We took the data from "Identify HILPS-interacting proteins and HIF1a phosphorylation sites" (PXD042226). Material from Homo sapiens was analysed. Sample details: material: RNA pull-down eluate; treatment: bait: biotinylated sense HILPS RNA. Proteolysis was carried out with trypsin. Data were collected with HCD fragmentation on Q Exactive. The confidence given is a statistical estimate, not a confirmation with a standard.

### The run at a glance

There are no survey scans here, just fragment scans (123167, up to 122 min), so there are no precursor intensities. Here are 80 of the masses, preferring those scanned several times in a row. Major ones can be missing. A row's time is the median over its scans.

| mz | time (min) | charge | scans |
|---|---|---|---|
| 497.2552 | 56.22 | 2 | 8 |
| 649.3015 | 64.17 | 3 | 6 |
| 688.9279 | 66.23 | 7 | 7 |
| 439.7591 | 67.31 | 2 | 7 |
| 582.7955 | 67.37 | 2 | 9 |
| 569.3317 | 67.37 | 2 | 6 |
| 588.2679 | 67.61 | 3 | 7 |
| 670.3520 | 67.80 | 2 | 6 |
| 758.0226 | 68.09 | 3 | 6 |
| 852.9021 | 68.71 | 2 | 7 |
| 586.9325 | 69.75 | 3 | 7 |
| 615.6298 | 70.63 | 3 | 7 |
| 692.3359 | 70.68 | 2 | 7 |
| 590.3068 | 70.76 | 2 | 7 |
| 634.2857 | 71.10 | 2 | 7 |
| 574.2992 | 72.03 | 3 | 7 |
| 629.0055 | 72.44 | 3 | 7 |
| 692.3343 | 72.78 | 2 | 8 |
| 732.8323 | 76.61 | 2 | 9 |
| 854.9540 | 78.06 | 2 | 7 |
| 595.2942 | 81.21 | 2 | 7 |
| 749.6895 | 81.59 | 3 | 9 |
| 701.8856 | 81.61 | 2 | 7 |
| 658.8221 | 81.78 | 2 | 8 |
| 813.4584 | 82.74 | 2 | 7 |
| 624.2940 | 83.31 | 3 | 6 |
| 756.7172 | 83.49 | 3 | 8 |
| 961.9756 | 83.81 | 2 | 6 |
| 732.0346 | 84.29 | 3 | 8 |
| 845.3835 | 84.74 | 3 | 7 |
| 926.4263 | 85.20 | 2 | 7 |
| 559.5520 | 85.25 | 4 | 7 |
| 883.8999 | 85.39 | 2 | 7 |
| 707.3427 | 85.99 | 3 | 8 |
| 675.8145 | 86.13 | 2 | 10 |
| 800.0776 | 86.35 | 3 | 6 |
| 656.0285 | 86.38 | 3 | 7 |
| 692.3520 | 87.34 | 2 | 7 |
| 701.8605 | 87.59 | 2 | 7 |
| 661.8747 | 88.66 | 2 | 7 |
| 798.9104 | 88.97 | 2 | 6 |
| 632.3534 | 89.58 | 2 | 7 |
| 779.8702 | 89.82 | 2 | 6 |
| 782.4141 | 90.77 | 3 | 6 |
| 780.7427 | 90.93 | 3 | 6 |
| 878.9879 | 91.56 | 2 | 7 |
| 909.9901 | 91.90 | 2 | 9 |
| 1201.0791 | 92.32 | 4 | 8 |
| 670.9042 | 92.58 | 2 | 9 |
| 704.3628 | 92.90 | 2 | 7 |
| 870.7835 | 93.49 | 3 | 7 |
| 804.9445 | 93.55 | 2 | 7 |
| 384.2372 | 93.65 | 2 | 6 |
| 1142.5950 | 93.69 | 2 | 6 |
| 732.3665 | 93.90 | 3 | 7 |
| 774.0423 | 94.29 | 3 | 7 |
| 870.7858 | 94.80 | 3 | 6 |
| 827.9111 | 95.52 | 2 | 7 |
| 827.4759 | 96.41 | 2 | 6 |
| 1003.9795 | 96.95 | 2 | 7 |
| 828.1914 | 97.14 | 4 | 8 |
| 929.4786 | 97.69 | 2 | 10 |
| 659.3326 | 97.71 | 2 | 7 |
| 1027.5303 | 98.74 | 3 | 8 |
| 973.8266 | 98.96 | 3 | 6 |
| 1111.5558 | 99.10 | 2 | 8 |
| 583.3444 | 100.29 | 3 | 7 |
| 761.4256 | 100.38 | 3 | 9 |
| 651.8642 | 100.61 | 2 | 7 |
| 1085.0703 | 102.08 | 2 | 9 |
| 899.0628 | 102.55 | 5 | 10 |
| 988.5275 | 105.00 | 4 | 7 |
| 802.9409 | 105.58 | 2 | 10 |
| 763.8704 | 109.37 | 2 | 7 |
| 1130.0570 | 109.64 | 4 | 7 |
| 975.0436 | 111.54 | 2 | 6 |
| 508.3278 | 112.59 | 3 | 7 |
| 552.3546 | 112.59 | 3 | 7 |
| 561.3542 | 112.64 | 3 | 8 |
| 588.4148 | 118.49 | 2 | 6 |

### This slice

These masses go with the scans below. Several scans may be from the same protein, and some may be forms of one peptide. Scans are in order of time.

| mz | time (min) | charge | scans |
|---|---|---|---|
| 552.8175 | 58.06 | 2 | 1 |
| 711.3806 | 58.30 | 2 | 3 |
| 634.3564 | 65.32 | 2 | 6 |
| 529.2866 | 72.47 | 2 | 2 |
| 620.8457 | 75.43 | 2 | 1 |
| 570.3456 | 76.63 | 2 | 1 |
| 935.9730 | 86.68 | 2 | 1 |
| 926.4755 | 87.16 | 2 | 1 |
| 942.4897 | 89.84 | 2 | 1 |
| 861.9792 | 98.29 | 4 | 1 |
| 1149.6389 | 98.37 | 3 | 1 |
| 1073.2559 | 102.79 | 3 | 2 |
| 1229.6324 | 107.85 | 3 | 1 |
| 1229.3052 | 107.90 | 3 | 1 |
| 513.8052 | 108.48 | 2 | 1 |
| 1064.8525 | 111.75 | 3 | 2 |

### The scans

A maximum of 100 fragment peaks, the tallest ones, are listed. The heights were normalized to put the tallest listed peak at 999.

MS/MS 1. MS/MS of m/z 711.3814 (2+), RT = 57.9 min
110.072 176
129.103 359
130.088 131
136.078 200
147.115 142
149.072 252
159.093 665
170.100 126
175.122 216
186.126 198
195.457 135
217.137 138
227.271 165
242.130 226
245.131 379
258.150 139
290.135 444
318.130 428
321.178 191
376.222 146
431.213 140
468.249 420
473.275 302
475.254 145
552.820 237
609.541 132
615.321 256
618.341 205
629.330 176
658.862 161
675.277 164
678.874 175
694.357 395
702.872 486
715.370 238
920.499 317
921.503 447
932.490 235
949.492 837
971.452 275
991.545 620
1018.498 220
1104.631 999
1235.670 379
Ranked matches:
- WMLAGRPHPTQK (99%)
From: Acetyl-CoA carboxylase 1 (ACACA, Q13085)
What each peak is: immonium H 110.072, y1-H2O+ 129.103, y1-NH3+ 130.088, y1+ 147.115, immonium W 159.093, y2-NH3+ 258.150, a2+ 290.135, b2+ 318.130, y3+ 376.222, b3+ 431.213, y4+ 473.275, b8++ 475.254, y10++ 552.820, y11++ 618.341, b11-H2O++ 629.330, parent-NH3++ 702.872, b6+ 715.370, y8+ 920.499, b8+ 949.492, y9+ 991.545, y10+ 1104.631, y11+ 1235.670

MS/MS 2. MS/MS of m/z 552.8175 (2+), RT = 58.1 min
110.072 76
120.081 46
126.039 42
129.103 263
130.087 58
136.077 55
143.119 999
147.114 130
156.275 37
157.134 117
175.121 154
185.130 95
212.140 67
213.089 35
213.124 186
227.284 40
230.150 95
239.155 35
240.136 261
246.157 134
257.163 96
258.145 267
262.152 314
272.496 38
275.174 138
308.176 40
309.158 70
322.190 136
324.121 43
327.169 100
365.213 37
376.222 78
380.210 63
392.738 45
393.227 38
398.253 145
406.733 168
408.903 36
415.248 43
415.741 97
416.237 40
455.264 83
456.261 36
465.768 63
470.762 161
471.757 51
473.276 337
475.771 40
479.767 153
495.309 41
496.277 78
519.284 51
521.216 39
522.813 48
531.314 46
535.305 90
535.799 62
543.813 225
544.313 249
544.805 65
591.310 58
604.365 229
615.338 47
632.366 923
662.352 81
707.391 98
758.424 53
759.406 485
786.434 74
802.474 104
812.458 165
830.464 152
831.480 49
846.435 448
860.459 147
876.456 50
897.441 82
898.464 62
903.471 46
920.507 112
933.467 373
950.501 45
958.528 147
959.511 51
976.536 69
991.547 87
Relative to scan 1, the neutral mass is about 317.13 Da lighter. The peaks in common include scan 1's y1+, y3+, y4+, y8+ and y9+. Moved by the same mass: that scan's b8+ to 632.366 (b6+ here).
Ranked matches:
- LAGRPHPTQK (99%)
From: Acetyl-CoA carboxylase 1 (ACACA, Q13085)
What each peak is: immonium H 110.072, y1-H2O+ 129.103, y1-NH3+ 130.087, y1+ 147.114, a2+ 157.134, b2+ 185.130, b5-H2O++ 239.155, y2-H2O+ 257.163, y2-NH3+ 258.145, y2+ 275.174, b6-NH3++ 308.176, int PTQ-H2O 309.158, int PTQ 327.169, b7++ 365.213, y3+ 376.222, b4+ 398.253, b8-H2O++ 406.733, b8++ 415.741, y4-H2O+ 455.264, b9-H2O++ 470.762, y4+ 473.276, b9++ 479.767, b5+ 495.309, y9++ 496.277, parent-H2O++ 543.813, parent-NH3++ 544.313, b6-NH3+ 615.338, b6+ 632.366, y6+ 707.391, a8+ 802.474, b8-H2O+ 812.458, b8+ 830.464, y8+ 920.507, b9+ 958.528, y9+ 991.547

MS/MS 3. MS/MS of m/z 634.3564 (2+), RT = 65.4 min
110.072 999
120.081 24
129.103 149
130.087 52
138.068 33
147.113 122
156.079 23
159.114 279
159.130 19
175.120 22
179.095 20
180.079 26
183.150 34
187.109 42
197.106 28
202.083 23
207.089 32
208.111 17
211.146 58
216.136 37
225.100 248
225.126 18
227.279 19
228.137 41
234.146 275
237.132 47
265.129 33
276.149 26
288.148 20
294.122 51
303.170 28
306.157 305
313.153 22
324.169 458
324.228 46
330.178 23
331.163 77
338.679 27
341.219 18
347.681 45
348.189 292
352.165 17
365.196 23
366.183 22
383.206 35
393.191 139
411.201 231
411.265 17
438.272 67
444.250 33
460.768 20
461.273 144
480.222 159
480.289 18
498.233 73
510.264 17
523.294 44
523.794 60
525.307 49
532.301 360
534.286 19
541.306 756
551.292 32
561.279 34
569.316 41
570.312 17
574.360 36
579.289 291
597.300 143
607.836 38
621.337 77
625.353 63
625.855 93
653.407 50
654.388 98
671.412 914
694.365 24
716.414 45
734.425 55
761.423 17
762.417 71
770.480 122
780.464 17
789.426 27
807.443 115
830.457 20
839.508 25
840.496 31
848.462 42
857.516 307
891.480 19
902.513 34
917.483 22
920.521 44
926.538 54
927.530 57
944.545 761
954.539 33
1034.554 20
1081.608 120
Ranked matches:
- SVHSSVPLLNSK (99%)
From: Acetyl-CoA carboxylase 1 (ACACA, Q13085)
What each peak is: immonium H 110.072, y1-H2O+ 129.103, y1-NH3+ 130.087, y1+ 147.113, a2+ 159.114, int PL-CO 183.150, b2+ 187.109, int HS-CO 197.106, int NS 202.083, int HS-H2O 207.089, int PL 211.146, y2-H2O+ 216.136, int HS 225.100, int LN 228.137, y2+ 234.146, b3-H2O+ 306.157, b3+ 324.169, int PLL 324.228, y3-H2O+ 330.178, y3-NH3+ 331.163, b7-H2O++ 338.679, int LLN 341.219, b7++ 347.681, y3+ 348.189, a4+ 383.206, b4-H2O+ 393.191, b4+ 411.201, int PLLN 438.272, y4-NH3+ 444.250, b9++ 460.768, y4+ 461.273, b5-H2O+ 480.222, b5+ 498.233, int PLLNS 525.307, y10-H2O++ 532.301, y10++ 541.306, y5+ 574.360, b6-H2O+ 579.289, b6+ 597.300, parent-H2O++ 625.353, parent-H2O++ iso1 625.855, y6-H2O+ 653.407, y6-NH3+ 654.388, y6+ 671.412, y7+ 770.480, b8-H2O+ 789.426, b8+ 807.443, y8-H2O+ 839.508, y8-NH3+ 840.496, y8+ 857.516, b9-H2O+ 902.513, b9+ 920.521, y9-H2O+ 926.538, y9+ 944.545, y10+ 1081.608

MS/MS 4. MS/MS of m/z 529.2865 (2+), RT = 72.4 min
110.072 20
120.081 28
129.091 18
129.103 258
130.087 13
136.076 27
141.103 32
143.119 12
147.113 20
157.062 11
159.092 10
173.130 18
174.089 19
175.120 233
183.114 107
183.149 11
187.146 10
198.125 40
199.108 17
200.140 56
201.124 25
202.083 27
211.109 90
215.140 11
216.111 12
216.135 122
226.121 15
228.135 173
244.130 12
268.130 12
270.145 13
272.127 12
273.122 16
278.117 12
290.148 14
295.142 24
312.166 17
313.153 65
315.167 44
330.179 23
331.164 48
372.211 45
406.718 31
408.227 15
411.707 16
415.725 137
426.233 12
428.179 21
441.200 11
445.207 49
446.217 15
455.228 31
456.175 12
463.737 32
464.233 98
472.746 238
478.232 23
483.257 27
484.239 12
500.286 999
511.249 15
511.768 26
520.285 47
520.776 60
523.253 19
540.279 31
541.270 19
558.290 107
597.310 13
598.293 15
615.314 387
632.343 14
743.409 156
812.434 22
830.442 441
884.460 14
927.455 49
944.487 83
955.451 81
Ranked matches:
- LNSKDPIDR (99%)
From: Acetyl-CoA carboxylase 1 (ACACA, Q13085)
What each peak is: int NS-CO 174.089, y1+ 175.120, int SK-H2O 198.125, a2+ 200.140, int NS 202.083, b2-NH3+ 211.109, int SK 216.135, b2+ 228.135, int KD 244.130, y2-NH3+ 273.122, y2+ 290.148, int NSK-H2O 312.166, int SKD-H2O 313.153, b3+ 315.167, int NSK 330.179, int SKD 331.164, y6++ 372.211, y7-H2O++ 406.718, y7++ 415.725, b4-NH3+ 426.233, int DPID 441.200, int NSKD 445.207, y8-H2O++ 463.737, y8-NH3++ 464.233, y8++ 472.746, y4-NH3+ 483.257, y4+ 500.286, parent-H2O++ 520.285, parent-NH3++ 520.776, b5-H2O+ 540.279, b5-NH3+ 541.270, b5+ 558.290, y5-NH3+ 598.293, y5+ 615.314, y6+ 743.409, y7-H2O+ 812.434, y7+ 830.442, y8-NH3+ 927.455, y8+ 944.487

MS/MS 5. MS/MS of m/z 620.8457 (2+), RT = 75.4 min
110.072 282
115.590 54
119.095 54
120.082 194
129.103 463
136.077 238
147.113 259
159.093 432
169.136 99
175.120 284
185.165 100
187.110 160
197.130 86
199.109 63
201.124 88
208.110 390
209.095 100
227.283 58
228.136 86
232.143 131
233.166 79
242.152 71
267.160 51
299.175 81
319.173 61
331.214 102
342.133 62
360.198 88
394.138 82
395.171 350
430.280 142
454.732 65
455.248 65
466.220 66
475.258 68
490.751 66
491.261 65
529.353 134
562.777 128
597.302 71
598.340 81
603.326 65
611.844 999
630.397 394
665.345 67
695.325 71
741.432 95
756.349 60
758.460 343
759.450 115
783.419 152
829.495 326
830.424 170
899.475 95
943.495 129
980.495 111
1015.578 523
Ranked matches:
- QPWAQTVVVGR (99%)
From: Acetyl-CoA carboxylase 1 (ACACA, Q13085)
What each peak is: immonium W 159.093, y1+ 175.120, int TV 201.124, b2-H2O+ 208.110, b2-NH3+ 209.095, y2+ 232.143, y3+ 331.214, b3-NH3+ 395.171, y4+ 430.280, b4-NH3+ 466.220, y5+ 529.353, parent-H2O++ 611.844, y6+ 630.397, b6-NH3+ 695.325, y7-NH3+ 741.432, y7+ 758.460, y8+ 829.495, y9+ 1015.578

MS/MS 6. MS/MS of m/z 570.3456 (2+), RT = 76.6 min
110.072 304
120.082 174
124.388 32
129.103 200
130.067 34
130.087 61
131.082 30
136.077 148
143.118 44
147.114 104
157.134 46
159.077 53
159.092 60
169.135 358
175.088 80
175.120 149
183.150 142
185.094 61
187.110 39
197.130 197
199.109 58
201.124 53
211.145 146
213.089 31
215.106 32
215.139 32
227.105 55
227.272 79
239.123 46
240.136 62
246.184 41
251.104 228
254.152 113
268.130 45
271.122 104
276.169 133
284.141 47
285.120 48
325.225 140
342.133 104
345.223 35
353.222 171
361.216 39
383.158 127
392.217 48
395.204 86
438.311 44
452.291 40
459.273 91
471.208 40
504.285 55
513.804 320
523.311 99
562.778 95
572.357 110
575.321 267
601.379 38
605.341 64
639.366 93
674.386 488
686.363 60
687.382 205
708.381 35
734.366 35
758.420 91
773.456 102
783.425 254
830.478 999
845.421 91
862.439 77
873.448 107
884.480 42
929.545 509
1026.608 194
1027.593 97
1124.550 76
Ranked matches:
- IPVGVVAVETR (99%)
From: Acetyl-CoA carboxylase 1 (ACACA, Q13085)
What each peak is: y1+ 175.120, a2+ 183.150, b2+ 211.145, int PVG 254.152, y2+ 276.169, int PVGV 353.222, int PVGVV 452.291, y4+ 504.285, y10++ 513.804, y5+ 575.321, y6+ 674.386, y7+ 773.456, y8+ 830.478, y9+ 929.545, y10+ 1026.608

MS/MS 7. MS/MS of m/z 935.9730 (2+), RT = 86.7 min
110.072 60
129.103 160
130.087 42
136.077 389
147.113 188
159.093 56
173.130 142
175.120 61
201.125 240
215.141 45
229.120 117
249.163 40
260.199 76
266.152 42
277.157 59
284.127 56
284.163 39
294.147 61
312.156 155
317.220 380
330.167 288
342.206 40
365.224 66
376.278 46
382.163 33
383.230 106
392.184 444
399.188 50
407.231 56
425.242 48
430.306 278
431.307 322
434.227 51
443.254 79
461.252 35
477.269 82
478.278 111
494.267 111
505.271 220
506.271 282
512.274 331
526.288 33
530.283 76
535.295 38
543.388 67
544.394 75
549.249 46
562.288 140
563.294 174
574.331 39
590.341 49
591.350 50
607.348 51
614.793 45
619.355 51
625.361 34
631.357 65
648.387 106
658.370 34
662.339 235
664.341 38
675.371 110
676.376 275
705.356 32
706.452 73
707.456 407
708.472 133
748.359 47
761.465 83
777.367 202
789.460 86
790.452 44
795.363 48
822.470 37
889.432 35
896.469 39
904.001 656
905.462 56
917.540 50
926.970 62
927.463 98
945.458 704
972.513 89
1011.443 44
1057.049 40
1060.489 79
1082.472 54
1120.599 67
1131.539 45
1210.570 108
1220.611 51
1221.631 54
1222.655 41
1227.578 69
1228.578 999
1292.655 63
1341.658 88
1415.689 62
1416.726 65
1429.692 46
Ranked matches:
- TVELSIPADPAN(deam)LDSEAK (98%)
From: Acetyl-CoA carboxylase 1 (ACACA, Q13085)
What each peak is: y1-H2O+ 129.103, y1-NH3+ 130.087, y1+ 147.113, a2+ 173.130, b2+ 201.125, int PAD 284.127, b3-H2O+ 312.156, b3+ 330.167, int VEL 342.206, b4-H2O+ 425.242, y4+ 434.227, b4+ 443.254, b5-H2O+ 512.274, b5+ 530.283, y5+ 549.249, y12++ 614.793, b6-H2O+ 625.361, y6+ 662.339, y7+ 777.367, parent-H2O++ 926.970, parent-NH3++ 927.463, y9+ 945.458, y10+ 1060.489, y11+ 1131.539, y12-H2O+ 1210.570, y12+ 1228.578, y13+ 1341.658

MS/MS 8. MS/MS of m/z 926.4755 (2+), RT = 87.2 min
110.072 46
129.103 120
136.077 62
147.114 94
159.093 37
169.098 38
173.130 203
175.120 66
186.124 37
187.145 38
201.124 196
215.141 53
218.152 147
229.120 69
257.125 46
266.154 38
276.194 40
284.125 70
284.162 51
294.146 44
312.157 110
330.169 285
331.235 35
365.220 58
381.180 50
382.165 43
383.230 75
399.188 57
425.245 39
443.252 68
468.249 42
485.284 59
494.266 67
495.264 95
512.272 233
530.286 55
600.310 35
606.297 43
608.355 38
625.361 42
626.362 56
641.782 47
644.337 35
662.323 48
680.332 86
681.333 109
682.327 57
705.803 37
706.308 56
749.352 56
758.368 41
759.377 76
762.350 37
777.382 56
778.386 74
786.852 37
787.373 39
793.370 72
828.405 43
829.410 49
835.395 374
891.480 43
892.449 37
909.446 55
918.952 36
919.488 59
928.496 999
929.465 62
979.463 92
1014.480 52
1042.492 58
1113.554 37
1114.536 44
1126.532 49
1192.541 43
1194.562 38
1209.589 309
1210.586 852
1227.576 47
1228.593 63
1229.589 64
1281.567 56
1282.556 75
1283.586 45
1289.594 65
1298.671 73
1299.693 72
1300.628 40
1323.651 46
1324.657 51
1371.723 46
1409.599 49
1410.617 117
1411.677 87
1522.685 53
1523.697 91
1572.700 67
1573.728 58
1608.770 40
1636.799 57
Ranked matches: not identified

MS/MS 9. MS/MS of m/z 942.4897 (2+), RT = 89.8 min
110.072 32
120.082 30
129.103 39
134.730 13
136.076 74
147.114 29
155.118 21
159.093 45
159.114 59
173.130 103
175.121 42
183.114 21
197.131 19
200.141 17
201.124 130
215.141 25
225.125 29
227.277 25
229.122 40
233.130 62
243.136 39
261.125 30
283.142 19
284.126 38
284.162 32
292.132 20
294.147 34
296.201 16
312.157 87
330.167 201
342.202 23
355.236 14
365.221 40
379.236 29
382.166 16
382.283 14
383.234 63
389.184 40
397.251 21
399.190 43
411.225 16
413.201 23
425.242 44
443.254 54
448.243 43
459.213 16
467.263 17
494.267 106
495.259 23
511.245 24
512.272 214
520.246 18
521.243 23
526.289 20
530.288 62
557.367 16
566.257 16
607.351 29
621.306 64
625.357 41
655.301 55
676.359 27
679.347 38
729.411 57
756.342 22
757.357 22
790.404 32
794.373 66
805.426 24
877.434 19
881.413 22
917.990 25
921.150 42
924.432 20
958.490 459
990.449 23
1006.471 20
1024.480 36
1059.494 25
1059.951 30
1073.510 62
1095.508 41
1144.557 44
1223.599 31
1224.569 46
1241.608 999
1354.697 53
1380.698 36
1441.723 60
Compared with scan 7, the neutral mass is about 13.03 Da heavier. Recurring here: that scan's b2+, b3+, b4+, b5+ and y1+. Shifted by that mass: that scan's y7+ to 790.404, y9+ to 958.490, y10+ to 1073.510, y11+ to 1144.557, y12+ to 1241.608.
Ranked matches:
- TVELSIPADPANLDSE(me)AK (85%)
From: Acetyl-CoA carboxylase 1 (ACACA, Q13085)
What each peak is: y1-H2O+ 129.103, y1+ 147.114, a2+ 173.130, b2-H2O+ 183.114, y2-H2O+ 200.141, b2+ 201.124, int EL-CO 215.141, int EL-H2O 225.125, int VE 229.122, int EL 243.136, int PAN 283.142, int PAD 284.126, b3-H2O+ 312.157, b3+ 330.167, int VEL 342.202, b4-H2O+ 425.242, b4+ 443.254, y4+ 448.243, int LDSE(me) 459.213, b5-H2O+ 512.272, b5+ 530.288, int PADPAN 566.257, y12++ 621.306, b6-H2O+ 625.357, y6+ 676.359, y7+ 790.404, y9+ 958.490, y10+ 1073.510, y11+ 1144.557, y12-H2O+ 1223.599, y12-NH3+ 1224.569, y12+ 1241.608, y13+ 1354.697, y14+ 1441.723

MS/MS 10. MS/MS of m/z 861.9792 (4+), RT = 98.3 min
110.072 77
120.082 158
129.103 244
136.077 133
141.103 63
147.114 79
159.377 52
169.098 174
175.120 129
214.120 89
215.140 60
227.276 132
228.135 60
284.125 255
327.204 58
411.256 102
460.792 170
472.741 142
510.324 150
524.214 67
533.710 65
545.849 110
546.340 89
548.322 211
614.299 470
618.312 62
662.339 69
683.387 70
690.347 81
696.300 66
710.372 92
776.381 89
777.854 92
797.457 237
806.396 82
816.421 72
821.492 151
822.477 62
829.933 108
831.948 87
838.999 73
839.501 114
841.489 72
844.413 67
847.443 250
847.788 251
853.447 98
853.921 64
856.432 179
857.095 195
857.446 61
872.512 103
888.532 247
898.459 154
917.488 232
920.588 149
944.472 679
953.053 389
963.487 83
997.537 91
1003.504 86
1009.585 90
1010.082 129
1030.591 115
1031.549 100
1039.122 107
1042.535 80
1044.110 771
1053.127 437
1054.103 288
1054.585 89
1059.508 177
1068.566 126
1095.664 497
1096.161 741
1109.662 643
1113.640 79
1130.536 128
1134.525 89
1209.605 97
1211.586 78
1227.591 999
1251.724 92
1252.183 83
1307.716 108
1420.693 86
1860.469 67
Ranked matches:
- ARLGGIPVGVVAVETRTVELSIPADPANLDSEAK (99%)
From: Acetyl-CoA carboxylase 1 (ACACA, Q13085)
What each peak is: y1-H2O+ 129.103, int PA-CO 141.103, y1+ 147.114, int PA 169.098, int NL 228.135, int PAD 284.125, int GVVA 327.204, b9++ 411.256, b10++ 460.792, y9++ 472.741, b11++ 510.324, y12++ 614.299, y6+ 662.339, y7+ 776.381, b17++ 838.999, b17++ iso1 839.501, b18++ 888.532, y9+ 944.472, b19++ 953.053, y29+++ 997.537, b21-H2O++ 1044.110, y10+ 1059.508, b22++ 1109.662, y11+ 1130.536, y12+ 1227.591

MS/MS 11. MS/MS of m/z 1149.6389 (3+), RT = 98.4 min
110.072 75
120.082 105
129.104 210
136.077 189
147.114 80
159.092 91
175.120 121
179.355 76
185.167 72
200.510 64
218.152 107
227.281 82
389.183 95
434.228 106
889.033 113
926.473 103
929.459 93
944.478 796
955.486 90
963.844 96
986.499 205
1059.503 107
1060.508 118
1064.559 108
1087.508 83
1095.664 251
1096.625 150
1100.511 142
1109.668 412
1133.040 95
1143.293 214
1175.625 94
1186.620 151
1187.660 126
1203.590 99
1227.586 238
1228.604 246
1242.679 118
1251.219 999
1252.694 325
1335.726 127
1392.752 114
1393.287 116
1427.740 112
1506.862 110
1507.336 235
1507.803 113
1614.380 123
Ranked matches:
- ARLGGIPVGVVAVETRTVELSIPADPANLDSEAK picked at isotope +2 (60%)
From: Acetyl-CoA carboxylase 1 (ACACA, Q13085), if the peptide is right
What each peak is: y1-H2O+ 129.104, y1+ 147.114, y2+ 218.152, y4+ 434.228, y9-H2O+ 926.473, y9+ 944.478, y10+ 1059.503, y10+ iso1 1060.508, b22++ 1109.668, parent-NH3+++ 1143.293, y12+ 1227.586, b25++ 1251.219, b32++ 1614.380

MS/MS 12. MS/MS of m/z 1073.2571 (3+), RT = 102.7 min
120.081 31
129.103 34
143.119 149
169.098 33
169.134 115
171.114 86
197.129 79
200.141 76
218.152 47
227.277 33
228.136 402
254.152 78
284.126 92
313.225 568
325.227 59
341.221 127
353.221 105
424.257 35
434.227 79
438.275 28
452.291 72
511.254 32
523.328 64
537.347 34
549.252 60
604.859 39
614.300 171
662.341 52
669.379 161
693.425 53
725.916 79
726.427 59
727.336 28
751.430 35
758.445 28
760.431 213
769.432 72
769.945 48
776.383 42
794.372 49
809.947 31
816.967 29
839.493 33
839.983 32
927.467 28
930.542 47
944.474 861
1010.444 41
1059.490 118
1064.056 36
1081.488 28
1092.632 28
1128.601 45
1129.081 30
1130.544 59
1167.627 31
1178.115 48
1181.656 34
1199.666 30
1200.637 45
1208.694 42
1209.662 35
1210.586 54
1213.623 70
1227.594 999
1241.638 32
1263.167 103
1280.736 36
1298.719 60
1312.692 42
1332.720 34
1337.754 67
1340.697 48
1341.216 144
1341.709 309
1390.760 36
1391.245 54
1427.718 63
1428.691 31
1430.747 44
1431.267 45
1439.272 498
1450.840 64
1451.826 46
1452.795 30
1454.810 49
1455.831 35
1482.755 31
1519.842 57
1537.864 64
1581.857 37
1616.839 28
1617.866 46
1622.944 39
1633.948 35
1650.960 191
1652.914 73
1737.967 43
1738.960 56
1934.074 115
Relative to scan 10, this peptide measures about 227.14 Da lighter. The peaks in common include that scan's y6+, y7+, y9+, y11+, y12+ and y12++. Shifted by that mass, divided by the ion's charge: that scan's b19++ to 839.493 (b17++ here).
Ranked matches:
- LGGIPVGVVAVETRTVELSIPADPANLDSEAK (99%)
From: Acetyl-CoA carboxylase 1 (ACACA, Q13085)
What each peak is: y1-H2O+ 129.103, a2+ 143.119, int PA 169.098, int PV-CO 169.134, b2+ 171.114, int PV 197.129, a3+ 200.141, y2+ 218.152, b3+ 228.136, int PVG 254.152, int PAD 284.126, a4+ 313.225, b4+ 341.221, int PVGV 353.221, y4+ 434.227, b5+ 438.275, int PVGVV 452.291, int PANLD 511.254, int PVGVVA 523.328, b6+ 537.347, y5+ 549.252, y12++ 614.300, y6+ 662.341, y7+ 776.383, b17++ 839.493, b19-H2O++ 930.542, y9+ 944.474, y20++ 1064.056, y11+ 1130.544, y22++ 1178.115, y23++ 1213.623, y12+ 1227.594, y24++ 1263.167, y25++ 1312.692, y26++ 1341.216, y26++ iso1 1341.709, y27++ 1390.760, y14+ 1427.718, y28-NH3++ 1430.747, y28++ 1439.272

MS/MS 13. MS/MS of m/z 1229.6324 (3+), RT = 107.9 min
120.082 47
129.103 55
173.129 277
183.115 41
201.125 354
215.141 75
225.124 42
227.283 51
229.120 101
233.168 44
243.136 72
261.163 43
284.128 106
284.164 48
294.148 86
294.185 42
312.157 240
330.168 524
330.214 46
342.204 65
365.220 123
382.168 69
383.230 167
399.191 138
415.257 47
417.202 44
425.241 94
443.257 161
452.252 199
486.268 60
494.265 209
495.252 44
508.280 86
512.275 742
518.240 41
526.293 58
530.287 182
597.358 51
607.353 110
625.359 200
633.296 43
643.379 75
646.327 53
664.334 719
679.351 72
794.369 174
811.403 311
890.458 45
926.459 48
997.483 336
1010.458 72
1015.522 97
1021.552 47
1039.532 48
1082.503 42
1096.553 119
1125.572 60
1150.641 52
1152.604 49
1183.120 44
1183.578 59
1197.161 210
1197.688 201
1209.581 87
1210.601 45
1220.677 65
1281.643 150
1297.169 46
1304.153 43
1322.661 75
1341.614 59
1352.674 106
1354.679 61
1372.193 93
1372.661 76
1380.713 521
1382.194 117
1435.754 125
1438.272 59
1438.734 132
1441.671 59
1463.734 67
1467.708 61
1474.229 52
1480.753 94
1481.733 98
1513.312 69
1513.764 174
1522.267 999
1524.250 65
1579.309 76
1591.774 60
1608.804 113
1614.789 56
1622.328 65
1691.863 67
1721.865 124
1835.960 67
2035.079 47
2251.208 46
Ranked matches:
- TVELSIPADPANLDSEAKIIQQAGQVWFPDSAFK picked at isotope +1 (85%)
From: Acetyl-CoA carboxylase 1 (ACACA, Q13085)
What each peak is: immonium F 120.082, y1-H2O+ 129.103, a2+ 173.129, y3++ 183.115, b2+ 201.125, int EL-CO 215.141, int EL-H2O 225.124, int VE 229.120, int EL 243.136, int PAD 284.128, y2+ 294.185, b3-H2O+ 312.157, b3+ 330.168, int VEL 342.204, y3+ 365.220, a4+ 415.257, b4-H2O+ 425.241, b4+ 443.257, y4+ 452.252, b5-H2O+ 512.275, b5+ 530.287, b6-H2O+ 625.359, b6+ 643.379, y6-H2O+ 646.327, y6+ 664.334, y7-NH3+ 794.369, y7+ 811.403, b18++ 926.459, y8+ 997.483, y9+ 1096.553, y20++ 1125.572, y21++ 1183.120, y11+ 1281.643, y12+ 1352.674, y25-NH3++ 1372.193, y25++ 1380.713, b27++ 1438.272, y13+ 1480.753, y28-NH3++ 1513.764, y28++ 1522.267, y14-NH3+ 1591.774, y14+ 1608.804, y30++ 1622.328, y15+ 1721.865

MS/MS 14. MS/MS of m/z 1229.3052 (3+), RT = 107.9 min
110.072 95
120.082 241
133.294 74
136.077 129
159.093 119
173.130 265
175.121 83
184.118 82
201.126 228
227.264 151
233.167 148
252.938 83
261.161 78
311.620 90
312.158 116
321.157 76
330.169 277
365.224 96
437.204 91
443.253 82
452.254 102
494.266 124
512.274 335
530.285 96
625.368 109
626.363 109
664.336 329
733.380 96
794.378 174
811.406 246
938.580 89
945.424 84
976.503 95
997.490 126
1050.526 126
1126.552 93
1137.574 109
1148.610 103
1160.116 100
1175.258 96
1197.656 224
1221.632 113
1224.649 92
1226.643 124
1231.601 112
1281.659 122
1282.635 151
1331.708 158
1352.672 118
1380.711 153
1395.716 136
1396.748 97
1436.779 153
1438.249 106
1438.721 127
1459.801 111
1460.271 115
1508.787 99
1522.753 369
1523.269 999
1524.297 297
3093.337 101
Against scan 9, this peptide measures about 1801.93 Da heavier. Recurring here: scan 9's b2+, b3+, b4+ and b5+.
Ranked matches:
- TVELSIPADPANLDSEAKIIQQAGQVWFPDSAFK (90%)
From: Acetyl-CoA carboxylase 1 (ACACA, Q13085)
What each peak is: immonium F 120.082, immonium W 159.093, a2+ 173.130, b2+ 201.126, b3-H2O+ 312.158, b3+ 330.169, y3+ 365.224, b4+ 443.253, y4+ 452.254, b5-H2O+ 512.274, b5+ 530.285, b6-H2O+ 625.368, y6+ 664.336, y7-NH3+ 794.378, y7+ 811.406, y8+ 997.490, y12+ 1352.672, y25++ 1380.711, b27++ 1438.249

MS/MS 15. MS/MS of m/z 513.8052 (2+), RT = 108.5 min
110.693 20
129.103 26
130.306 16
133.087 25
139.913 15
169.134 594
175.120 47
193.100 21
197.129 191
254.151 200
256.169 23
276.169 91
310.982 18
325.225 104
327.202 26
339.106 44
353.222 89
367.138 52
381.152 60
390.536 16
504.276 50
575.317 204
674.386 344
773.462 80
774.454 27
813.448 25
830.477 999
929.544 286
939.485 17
Relative to scan 6, this peptide measures about 113.08 Da lighter. Recurring here: that scan's y1+, y2+, y4+, y5+, y6+, y7+, y8+ and y9+.
Ranked matches:
- PVGVVAVETR (99%)
From: Acetyl-CoA carboxylase 1 (ACACA, Q13085)
What each peak is: a2+ 169.134, y1+ 175.120, b2+ 197.129, b3+ 254.151, int VGV 256.169, y2+ 276.169, a4+ 325.225, int GVVA 327.202, b4+ 353.222, y4+ 504.276, y5+ 575.317, y6+ 674.386, y7+ 773.462, y8-NH3+ 813.448, y8+ 830.477, y9+ 929.544

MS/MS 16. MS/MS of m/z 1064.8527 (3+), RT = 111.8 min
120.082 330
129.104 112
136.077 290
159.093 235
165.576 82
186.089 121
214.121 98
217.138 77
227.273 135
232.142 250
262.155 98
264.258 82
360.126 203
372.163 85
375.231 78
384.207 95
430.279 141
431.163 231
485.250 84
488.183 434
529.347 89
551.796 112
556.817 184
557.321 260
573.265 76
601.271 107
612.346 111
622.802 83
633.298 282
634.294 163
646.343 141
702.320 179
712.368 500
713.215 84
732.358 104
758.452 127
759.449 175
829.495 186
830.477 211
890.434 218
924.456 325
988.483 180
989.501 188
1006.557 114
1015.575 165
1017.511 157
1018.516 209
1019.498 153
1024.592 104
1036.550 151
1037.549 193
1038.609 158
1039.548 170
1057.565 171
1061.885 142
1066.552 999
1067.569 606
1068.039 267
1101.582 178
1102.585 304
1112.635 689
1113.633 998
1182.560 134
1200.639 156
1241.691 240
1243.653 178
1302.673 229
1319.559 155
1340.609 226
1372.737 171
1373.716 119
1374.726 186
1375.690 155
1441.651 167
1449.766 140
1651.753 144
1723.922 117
Against scan 5, the neutral mass is about 1951.86 Da heavier. Shared peaks include that scan's y2+, y4+, y5+, y7+, y8+ and y9+.
Ranked matches:
- GQWLSGFFDYGSFSEIMQPWAQTVVVGR (90%)
From: Acetyl-CoA carboxylase 1 (ACACA, Q13085)
What each peak is: immonium F 120.082, immonium Y 136.077, immonium W 159.093, b2+ 186.089, y2+ 232.142, b3+ 372.163, y4+ 430.279, b4+ 485.250, y5+ 529.347, y10++ 556.817, y7+ 758.452, y8+ 829.495, y9+ 1015.575, y10+ 1112.635

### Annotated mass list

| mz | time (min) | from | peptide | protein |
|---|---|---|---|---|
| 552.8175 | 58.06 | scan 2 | LAGRPHPTQK | ACACA |
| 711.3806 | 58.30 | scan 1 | WMLAGRPHPTQK | ACACA |
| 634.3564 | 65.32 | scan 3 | SVHSSVPLLNSK | ACACA |
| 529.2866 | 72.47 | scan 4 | LNSKDPIDR | ACACA |
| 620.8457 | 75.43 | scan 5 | QPWAQTVVVGR | ACACA |
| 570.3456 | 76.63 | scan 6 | IPVGVVAVETR | ACACA |
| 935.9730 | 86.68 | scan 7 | TVELSIPADPAN(deam)LDSEAK | ACACA |
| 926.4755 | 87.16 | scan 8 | unassigned | - |
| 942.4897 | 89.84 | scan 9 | TVELSIPADPANLDSE(me)AK | ACACA |
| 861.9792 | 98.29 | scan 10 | ARLGGIPVGVVAVETRTVELSIPADPANLDSEAK | ACACA |
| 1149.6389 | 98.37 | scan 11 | ARLGGIPVGVVAVETRTVELSIPADPANLDSEAK picked at isotope +2 (uncertain) | ACACA, if the peptide is right |
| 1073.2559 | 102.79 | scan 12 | LGGIPVGVVAVETRTVELSIPADPANLDSEAK | ACACA |
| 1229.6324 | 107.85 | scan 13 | TVELSIPADPANLDSEAKIIQQAGQVWFPDSAFK picked at isotope +1 | ACACA |
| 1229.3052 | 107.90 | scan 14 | TVELSIPADPANLDSEAKIIQQAGQVWFPDSAFK | ACACA |
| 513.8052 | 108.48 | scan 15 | PVGVVAVETR | ACACA |
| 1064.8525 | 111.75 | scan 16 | GQWLSGFFDYGSFSEIMQPWAQTVVVGR | ACACA |

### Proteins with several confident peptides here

- Scans 1, 2, 3, 4, 5, 6, 7, 9, 10, 12, 13, 14, 15 and 16: 12 peptides of Acetyl-CoA carboxylase 1 (ACACA, Q13085). These scans cover residues 1905-1921 and 1936-2025 of its 2346 residues. Scan 11 may belong here too.